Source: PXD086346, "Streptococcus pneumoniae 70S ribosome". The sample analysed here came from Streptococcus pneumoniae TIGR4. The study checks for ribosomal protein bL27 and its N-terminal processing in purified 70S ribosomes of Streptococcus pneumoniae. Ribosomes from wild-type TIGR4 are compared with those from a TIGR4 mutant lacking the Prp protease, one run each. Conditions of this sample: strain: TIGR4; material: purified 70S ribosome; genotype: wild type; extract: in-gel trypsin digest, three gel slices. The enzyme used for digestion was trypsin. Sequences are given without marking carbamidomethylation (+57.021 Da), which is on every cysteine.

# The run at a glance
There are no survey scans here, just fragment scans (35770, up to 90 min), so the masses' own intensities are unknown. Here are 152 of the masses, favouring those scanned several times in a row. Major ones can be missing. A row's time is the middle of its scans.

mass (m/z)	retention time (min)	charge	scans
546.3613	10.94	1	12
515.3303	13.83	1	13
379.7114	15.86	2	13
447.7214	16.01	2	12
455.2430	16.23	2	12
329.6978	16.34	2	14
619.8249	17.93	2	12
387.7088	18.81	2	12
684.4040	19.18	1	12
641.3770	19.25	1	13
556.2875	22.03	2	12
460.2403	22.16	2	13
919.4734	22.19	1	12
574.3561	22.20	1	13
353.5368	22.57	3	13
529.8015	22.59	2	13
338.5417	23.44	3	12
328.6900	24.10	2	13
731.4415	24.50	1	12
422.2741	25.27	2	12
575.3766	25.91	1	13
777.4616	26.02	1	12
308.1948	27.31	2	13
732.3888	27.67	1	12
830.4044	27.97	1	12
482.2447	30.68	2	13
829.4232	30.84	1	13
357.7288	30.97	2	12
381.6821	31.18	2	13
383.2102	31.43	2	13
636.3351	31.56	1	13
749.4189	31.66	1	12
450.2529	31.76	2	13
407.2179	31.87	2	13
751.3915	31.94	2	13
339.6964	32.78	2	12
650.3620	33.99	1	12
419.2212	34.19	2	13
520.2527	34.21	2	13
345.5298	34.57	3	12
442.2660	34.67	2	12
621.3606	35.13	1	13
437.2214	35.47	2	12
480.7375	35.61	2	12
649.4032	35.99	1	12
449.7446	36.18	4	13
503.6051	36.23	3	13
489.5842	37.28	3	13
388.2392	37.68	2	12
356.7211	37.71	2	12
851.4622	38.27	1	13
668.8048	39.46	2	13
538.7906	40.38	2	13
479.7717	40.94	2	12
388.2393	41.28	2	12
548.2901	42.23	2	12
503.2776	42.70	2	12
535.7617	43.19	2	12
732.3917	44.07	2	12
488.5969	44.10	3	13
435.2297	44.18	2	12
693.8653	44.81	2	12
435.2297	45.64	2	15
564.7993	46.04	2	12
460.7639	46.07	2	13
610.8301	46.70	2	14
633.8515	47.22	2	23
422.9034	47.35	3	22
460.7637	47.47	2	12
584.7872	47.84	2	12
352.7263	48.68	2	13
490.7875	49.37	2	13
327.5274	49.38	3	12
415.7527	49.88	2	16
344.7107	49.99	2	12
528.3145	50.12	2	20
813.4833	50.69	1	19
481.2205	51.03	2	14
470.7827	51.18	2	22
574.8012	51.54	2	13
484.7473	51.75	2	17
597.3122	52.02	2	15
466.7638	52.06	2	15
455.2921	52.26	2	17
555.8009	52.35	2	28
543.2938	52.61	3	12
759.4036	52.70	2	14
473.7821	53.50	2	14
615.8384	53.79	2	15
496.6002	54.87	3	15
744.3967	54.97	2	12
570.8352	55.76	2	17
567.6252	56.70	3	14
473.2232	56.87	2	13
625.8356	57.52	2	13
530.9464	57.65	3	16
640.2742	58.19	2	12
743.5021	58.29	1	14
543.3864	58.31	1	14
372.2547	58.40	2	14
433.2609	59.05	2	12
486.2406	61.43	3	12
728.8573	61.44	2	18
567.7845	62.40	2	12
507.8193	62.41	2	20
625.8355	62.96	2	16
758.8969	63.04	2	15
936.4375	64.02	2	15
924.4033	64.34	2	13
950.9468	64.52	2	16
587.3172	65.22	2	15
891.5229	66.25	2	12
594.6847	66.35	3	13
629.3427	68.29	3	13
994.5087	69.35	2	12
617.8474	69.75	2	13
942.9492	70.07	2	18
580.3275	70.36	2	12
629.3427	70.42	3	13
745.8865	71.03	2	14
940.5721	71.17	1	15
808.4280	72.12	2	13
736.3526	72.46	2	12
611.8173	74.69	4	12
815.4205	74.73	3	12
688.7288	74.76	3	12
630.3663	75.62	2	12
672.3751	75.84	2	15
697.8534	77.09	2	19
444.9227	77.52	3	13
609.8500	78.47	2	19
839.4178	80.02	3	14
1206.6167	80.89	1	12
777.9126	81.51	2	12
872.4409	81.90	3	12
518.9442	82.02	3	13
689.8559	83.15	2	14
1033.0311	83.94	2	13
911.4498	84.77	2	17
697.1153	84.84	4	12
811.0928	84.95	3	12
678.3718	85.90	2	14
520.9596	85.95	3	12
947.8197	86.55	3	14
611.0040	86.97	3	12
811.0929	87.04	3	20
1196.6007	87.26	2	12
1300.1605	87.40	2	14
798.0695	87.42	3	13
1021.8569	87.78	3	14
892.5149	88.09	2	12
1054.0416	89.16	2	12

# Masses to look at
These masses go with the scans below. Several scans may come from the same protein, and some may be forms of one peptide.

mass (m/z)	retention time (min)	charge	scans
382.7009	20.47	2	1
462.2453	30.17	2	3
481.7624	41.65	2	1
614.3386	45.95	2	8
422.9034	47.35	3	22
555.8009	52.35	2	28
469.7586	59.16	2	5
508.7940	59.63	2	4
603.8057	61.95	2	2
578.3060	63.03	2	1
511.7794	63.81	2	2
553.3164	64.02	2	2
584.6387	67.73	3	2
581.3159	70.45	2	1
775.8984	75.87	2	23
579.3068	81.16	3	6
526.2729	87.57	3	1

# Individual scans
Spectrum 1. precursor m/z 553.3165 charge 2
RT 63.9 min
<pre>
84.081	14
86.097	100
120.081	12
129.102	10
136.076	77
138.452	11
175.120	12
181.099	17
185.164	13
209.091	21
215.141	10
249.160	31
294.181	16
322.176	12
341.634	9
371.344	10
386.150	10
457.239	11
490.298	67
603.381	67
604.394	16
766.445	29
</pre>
Peak labels:
y1 +R 175.120
y4 +TTL 490.298
y5 +L 603.381
y6 +Y 766.445
b2-H2O 209.091
b3-H2O 322.176
internal LT 215.141
immonium L/I 86.097
immonium Y 136.076
Best match: EPLYLTTLR, 99%
From: Putative ABC transporter ATP-binding protein SP_0483 (SP_0483, Q97SA3) (or a close relative)

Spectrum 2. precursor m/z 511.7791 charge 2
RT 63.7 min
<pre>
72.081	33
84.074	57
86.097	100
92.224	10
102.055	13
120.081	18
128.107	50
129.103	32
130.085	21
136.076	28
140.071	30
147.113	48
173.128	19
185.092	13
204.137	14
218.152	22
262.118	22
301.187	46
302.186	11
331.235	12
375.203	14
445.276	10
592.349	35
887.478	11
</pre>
Peak labels:
y1 +K 147.113
y2 +A 218.152
y3 +L 331.235
y4 +N 445.276
y5 +F 592.349
y1-H2O 129.103
y1-NH3 130.085
a1 102.055
internal FN 262.118
internal IFN 375.203
immonium L/I 86.097
immonium F 120.081
Best match: ETSIFNLAK, 99%
From: Putative ABC transporter ATP-binding protein SP_0483 (SP_0483, Q97SA3) (or a close relative)

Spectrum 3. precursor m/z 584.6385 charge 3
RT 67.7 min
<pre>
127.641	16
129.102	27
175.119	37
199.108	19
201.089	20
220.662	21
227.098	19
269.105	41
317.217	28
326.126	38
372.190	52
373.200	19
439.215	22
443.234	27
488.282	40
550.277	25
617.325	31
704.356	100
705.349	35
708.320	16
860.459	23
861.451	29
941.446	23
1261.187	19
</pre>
Peak labels:
y1 +R 175.119
y4 +EIA 488.282
y5 +E 617.325
y6 +S 704.356
Best match: GKVM[Oxidation]FEIAGVSEEIAR, 90%
From: Large ribosomal subunit protein uL16 (rplP, P0A475)

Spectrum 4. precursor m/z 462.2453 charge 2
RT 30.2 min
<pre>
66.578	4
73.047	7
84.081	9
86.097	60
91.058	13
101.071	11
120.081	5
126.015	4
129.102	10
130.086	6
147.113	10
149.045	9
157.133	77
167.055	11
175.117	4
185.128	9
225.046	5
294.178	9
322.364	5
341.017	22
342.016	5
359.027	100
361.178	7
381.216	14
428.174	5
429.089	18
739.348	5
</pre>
Peak labels:
y1 +K 147.113
y2 +F 294.178
y3 +S 381.216
y6 +QTE 739.348
b2 +AI 185.128
y1-H2O 129.102
y1-NH3 130.086
y6-H2O(2+) 361.178
a2 157.133
immonium K-NH3 84.081
immonium L/I 86.097
immonium Q 101.071
immonium F 120.081
Best match: AIQTESFK, 95%
From: Maltodextrose utilization protein MalA (malA, P59203)

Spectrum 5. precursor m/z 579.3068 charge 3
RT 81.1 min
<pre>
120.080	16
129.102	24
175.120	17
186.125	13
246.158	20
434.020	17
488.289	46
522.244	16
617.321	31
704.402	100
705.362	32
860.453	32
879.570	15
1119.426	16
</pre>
Compared with scan 3, the neutral mass is about 16.00 Da lighter. Recurring here: scan 3's y1, y4 and y5.
Peak labels:
y1 +R 175.120
y2 +A 246.158
y4 +EI 488.289
y5 +E 617.321
y8 +GVS 860.453
b2 +GK 186.125
immonium F 120.080
Best match: GKVMFEIAGVSEEIAR, 90%
From: Large ribosomal subunit protein uL16 (rplP, P0A475)

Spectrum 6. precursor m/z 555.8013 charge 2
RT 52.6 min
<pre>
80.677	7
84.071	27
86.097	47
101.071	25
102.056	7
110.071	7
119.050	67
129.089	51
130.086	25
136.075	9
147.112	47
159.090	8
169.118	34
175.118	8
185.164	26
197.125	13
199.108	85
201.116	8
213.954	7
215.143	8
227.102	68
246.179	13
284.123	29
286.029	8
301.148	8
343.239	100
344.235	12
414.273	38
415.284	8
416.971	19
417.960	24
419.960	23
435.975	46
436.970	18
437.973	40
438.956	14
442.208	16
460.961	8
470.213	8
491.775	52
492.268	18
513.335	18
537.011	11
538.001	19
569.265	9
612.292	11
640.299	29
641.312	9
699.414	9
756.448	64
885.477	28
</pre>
Peak labels:
y1 +K 147.112
y2 +V 246.179
y3 +P 343.239
y4 +A 414.273
y5 +V 513.335
y6 +W 699.414
y7 +G 756.448
y8 +E 885.477
y9(2+) +P 491.775
y1-NH3 130.086
a2 101.071
internal PEG 284.123
immonium E 102.056
immonium W 159.090
Best match: GAPEGWVAPVK, 99%
From: Large ribosomal subunit protein uL16 (rplP, P0A475)

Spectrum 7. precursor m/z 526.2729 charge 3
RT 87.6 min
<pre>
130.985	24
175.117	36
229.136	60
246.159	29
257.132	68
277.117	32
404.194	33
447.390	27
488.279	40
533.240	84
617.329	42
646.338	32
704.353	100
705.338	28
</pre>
Compared with scan 5, the neutral mass is about 159.10 Da lighter. Shared peaks include scan 5's y1, y2, y4 and y5.
Peak labels:
y1 +R 175.117
y2 +A 246.159
y4 +EI 488.279
y5 +E 617.329
y6 +S 704.353
b2 +[Delta:H(2)C(2)]-VM 257.132
b3 +F 404.194
b4 +E 533.240
b5 +I 646.338
a2 229.136
internal FE 277.117
Best match: [Delta:H(2)C(2)]-VMFEIAGVSEEIAR, 90%
From: Large ribosomal subunit protein uL16 (rplP, P0A475)

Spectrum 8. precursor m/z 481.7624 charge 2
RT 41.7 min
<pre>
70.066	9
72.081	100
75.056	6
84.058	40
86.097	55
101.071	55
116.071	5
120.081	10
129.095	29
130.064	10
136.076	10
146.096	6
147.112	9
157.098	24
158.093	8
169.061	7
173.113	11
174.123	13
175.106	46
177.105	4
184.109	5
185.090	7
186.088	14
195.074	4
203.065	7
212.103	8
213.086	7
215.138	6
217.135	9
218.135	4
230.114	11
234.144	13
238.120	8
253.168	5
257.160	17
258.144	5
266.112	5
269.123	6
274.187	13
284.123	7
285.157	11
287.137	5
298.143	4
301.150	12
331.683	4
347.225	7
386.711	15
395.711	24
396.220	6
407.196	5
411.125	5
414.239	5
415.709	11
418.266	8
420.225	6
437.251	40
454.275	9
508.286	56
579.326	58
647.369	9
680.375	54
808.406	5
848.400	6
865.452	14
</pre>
Peak labels:
y1 +K 147.112
y2 +S 234.144
y3 +I 347.225
y4 +A 418.266
y6 +TQ 647.369
b2 +DS 203.065
immonium L/I 86.097
immonium Q 101.071
Best match: DSLTQAISK, 90%
From: Maltodextrose utilization protein MalA (malA, P59203)

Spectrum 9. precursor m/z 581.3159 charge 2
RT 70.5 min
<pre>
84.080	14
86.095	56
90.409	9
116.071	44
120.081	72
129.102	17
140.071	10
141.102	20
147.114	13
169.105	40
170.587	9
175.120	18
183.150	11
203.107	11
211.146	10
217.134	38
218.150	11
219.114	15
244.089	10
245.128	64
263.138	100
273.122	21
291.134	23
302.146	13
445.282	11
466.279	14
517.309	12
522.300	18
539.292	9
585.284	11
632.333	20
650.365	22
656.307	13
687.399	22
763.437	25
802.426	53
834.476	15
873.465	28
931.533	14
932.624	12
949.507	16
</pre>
Peak labels:
y1 +R 175.120
y4 +SLF 522.300
y5 +Q 650.365
y6 +L 763.437
y7 +A 834.476
y8 +P 931.533
y8(2+) 466.279
immonium L/I 86.095
immonium F 120.081
Best match: ETPALQSLFR, 99%
From: Putative ABC transporter ATP-binding protein SP_0483 (SP_0483, Q97SA3)

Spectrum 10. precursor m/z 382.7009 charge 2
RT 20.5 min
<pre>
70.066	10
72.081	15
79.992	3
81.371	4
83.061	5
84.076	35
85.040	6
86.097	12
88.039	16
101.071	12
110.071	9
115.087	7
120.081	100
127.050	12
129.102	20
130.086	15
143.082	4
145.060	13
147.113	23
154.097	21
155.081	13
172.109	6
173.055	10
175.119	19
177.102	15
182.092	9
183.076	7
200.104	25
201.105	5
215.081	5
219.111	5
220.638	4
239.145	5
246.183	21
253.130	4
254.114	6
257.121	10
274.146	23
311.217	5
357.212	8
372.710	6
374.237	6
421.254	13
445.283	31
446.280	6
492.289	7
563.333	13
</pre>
Peak labels:
y1 +K 147.113
y2 +V 246.183
y3 +Q 374.237
y4 +A 445.283
b2 +DG 173.055
y1-H2O 129.102
y1-NH3 130.086
y3-NH3 357.212
a1 88.039
a2 145.060
internal AQ-CO 172.109
internal AQ 200.104
internal FA 219.111
immonium V 72.081
immonium Q 101.071
immonium F 120.081
internal AQ isotope 201.105
Best match: DGFAQVK, 95%
From: SsrA-binding protein (smpB, Q97R56)

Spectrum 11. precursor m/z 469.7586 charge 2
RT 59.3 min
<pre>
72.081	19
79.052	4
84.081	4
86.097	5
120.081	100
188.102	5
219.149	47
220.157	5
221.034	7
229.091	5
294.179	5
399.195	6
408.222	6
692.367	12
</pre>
Peak labels:
y2 +FK 294.179
y3 +N 408.222
y6 +GLN 692.367
a2 219.149
internal NN 229.091
internal GLNN 399.195
immonium V 72.081
immonium K-NH3 84.081
immonium L/I 86.097
immonium F 120.081
Best match: FVGLNNFK, 90%
From: Sugar ABC transporter, permease protein (rafF, A0A0H2URH8)

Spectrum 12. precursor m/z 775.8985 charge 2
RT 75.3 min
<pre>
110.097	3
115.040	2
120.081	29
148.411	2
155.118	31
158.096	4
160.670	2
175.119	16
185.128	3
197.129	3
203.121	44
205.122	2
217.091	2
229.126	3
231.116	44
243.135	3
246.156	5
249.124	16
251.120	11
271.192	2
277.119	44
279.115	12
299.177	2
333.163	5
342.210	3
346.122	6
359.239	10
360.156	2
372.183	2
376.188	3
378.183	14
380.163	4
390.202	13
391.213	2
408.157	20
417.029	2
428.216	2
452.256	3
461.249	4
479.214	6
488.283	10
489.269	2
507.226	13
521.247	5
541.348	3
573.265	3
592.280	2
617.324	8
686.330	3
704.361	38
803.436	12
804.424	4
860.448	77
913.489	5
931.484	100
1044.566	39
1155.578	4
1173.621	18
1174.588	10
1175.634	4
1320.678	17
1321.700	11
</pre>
Compared with scan 7, the neutral mass is about 26.01 Da lighter. The peaks in common include scan 7's y1, y2, y4, y5 and y6. Shifted by that mass: that scan's b2 to 231.116, b3 to 378.183, b4 to 507.226.
Peak labels:
y1 +R 175.119
y2 +A 246.156
y3 +I 359.239
y4 +E 488.283
y5 +E 617.324
y6 +S 704.361
y8 +GV 860.448
y9 +A 931.484
y10 +I 1044.566
y11 +E 1173.621
y12 +F 1320.678
b2 +VM 231.116
b3 +F 378.183
b4 +E 507.226
y3-NH3 342.210
a2 203.121
internal IA 185.128
internal EI 243.135
internal FE-CO 249.124
internal MF-CO 251.120
internal FE 277.119
internal MF 279.115
internal SEE 346.122
internal FEI 390.202
internal MFE 408.157
immonium F 120.081
Best match: VMFEIAGVSEEIAR, 99%
From: Large ribosomal subunit protein uL16 (rplP, P0A475)

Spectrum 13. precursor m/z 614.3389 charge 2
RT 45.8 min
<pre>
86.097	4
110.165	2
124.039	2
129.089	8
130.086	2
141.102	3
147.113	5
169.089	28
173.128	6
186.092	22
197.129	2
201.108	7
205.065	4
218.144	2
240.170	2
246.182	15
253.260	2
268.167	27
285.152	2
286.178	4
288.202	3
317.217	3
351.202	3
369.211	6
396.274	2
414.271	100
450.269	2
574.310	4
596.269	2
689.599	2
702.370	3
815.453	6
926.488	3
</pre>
Peak labels:
y1 +K 147.113
y2 +A 218.144
y5 +NEL 574.310
y6 +Q 702.370
y7 +L 815.453
b3 +GQV 285.152
y1-NH3 130.086
y8-NH3 926.488
immonium L/I 86.097
Best match: GQVQLQNELAK, 90%
From: Putative ABC transporter ATP-binding protein SP_0483 (SP_0483, Q97SA3)

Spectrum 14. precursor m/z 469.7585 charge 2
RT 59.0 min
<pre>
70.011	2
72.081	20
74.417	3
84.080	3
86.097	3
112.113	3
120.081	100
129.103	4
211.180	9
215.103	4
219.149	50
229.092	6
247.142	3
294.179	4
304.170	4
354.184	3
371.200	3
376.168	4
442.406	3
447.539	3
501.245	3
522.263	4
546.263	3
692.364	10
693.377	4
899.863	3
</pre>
Peak labels:
y2 +FK 294.179
y4 +NN 522.263
y6 +GL 692.364
b2 +FV 247.142
a2 219.149
internal NN 229.092
immonium V 72.081
immonium K-NH3 84.080
immonium L/I 86.097
immonium F 120.081
Best match: FVGLNNFK, 98%
From: Sugar ABC transporter, permease protein (rafF, A0A0H2URH8)

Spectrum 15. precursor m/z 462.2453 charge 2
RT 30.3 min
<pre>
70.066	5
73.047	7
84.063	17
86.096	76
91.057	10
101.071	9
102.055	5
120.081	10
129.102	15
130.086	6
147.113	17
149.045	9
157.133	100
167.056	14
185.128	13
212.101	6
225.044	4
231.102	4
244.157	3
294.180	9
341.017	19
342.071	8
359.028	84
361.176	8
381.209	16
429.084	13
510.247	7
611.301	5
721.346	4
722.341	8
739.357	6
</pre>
Same precursor as scan 4 and at about the same time. Shared peaks include scan 4's b2, y1, y2, y3 and y6.
Peak labels:
y1 +K 147.113
y2 +F 294.180
y3 +S 381.209
y4 +E 510.247
y5 +T 611.301
y6 +Q 739.357
b2 +AI 185.128
y1-H2O 129.102
y1-NH3 130.086
y6-H2O 721.346
y6-NH3 722.341
y6-H2O(2+) 361.176
a2 157.133
immonium L/I 86.096
immonium Q 101.071
immonium E 102.055
immonium F 120.081
Best match: AIQTESFK, 99%
From: Maltodextrose utilization protein MalA (malA, P59203)

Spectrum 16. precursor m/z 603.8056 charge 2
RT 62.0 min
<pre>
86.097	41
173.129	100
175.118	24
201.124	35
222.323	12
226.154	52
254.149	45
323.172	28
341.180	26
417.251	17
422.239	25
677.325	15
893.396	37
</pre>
Peak labels:
y1 +R 175.118
y3 +IE 417.251
y5 +EM 677.325
y7 +TD 893.396
b2 +SL 201.124
a2 173.129
immonium L/I 86.097
Best match: SLLTDEMIER, 99%
From: Foldase (SP_0990, A0A0H2UPX4)

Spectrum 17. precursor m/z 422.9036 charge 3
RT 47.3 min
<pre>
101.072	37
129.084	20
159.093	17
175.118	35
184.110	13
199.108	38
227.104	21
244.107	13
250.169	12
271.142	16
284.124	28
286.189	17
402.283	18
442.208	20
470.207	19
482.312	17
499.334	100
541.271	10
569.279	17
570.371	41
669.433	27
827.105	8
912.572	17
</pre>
Against scan 6, this peptide measures about 156.10 Da heavier. Shifted by that mass: that scan's y2 to 402.283 (y3 here), y3 to 499.334 (y4 here), y4 to 570.371 (y5 here), y5 to 669.433 (y6 here).
Peak labels:
y1 +R 175.118
y3 +VK 402.283
y4 +P 499.334
y4(2+) 250.169
y5 +A 570.371
y6 +V 669.433
y2-NH3 286.189
y4-NH3 482.312
a2 101.072
internal PE-CO 199.108
internal PE 227.104
internal GW 244.107
internal PEG 284.124
immonium W 159.093
Best match: GAPEGWVAPVKR, 90%
From: Large ribosomal subunit protein uL16 (rplP, P0A475)

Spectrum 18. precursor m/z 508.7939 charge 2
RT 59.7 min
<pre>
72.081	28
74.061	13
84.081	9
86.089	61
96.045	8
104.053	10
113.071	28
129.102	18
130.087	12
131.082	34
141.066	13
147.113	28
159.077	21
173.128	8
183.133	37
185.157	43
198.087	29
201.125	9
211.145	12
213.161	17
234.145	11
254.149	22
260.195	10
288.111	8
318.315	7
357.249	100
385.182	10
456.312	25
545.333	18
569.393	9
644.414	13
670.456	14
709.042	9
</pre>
Peak labels:
y1 +K 147.113
y2 +L 260.195
y3 +P 357.249
y4 +V 456.312
y5 +L 569.393
y6 +T 670.456
b2 +GT 159.077
y1-H2O 129.102
y1-NH3 130.087
b2-H2O 141.066
b3-H2O 198.087
a2 131.082
internal PL 211.145
internal LV 213.161
immonium V 72.081
immonium T 74.061
immonium K-NH3 84.081
immonium M 104.053
Best match: GTGMTLVPLK, 99%
From: SsrA-binding protein (smpB, Q97R56)

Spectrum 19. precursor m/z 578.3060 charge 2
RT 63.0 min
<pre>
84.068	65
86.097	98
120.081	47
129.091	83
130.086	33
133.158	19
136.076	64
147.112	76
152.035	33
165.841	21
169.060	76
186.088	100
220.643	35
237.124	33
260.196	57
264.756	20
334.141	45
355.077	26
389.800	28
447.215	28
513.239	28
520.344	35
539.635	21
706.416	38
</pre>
Peak labels:
y1 +K 147.112
y2 +I 260.196
y4 +FL 520.344
y6 +GE 706.416
b2 +GQ 186.088
y1-NH3 130.086
b2-NH3 169.060
internal GEF 334.141
immonium L/I 86.097
immonium F 120.081
immonium Y 136.076
Best match: GQTYGEFLIK, 99%
From: Putative ABC transporter ATP-binding protein SP_0483 (SP_0483, Q97SA3)

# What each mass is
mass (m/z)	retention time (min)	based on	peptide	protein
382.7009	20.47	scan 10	DGFAQVK	smpB
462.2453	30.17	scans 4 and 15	AIQTESFK	malA
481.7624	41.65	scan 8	DSLTQAISK	malA
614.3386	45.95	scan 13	GQVQLQNELAK	SP_0483
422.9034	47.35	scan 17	GAPEGWVAPVKR	rplP
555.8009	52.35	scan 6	GAPEGWVAPVK	rplP
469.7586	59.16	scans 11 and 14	FVGLNNFK	rafF
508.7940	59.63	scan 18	GTGMTLVPLK	smpB
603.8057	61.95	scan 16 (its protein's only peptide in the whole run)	SLLTDEMIER	Foldase (A0A0H2UPX4) (rests on one peptide)
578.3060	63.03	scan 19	GQTYGEFLIK	SP_0483
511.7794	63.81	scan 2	ETSIFNLAK	SP_0483 (or a close relative)
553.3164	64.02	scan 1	EPLYLTTLR	SP_0483 (or a close relative)
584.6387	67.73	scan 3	GKVM[Oxidation]FEIAGVSEEIAR	rplP
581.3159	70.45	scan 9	ETPALQSLFR	SP_0483
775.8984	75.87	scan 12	VMFEIAGVSEEIAR	rplP
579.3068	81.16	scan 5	GKVMFEIAGVSEEIAR	rplP
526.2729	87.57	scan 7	[Delta:H(2)C(2)]-VMFEIAGVSEEIAR	rplP

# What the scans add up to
- Scans 1, 2, 9, 13 and 19: 5 peptides of Putative ABC transporter ATP-binding protein SP_0483 (SP_0483, Q97SA3). These scans cover residues 63-72, 247-255, 278-298 and 529-537 of its 560 residues. 2 of the peptides could also come from a close relative.
- Scans 3, 5, 6, 7, 12 and 17: 4 peptides of Large ribosomal subunit protein uL16 (rplP, P0A475). These scans cover residues 88-115 of its 137 residues.
- Scans 4, 8 and 15: 2 peptides of Maltodextrose utilization protein MalA (malA, P59203). These scans cover residues 138-145 and 148-156 of its 266 residues.
- Scans 10 and 18: 2 peptides of SsrA-binding protein (smpB, Q97R56). These scans cover residues 48-54 and 100-109 of its 155 residues.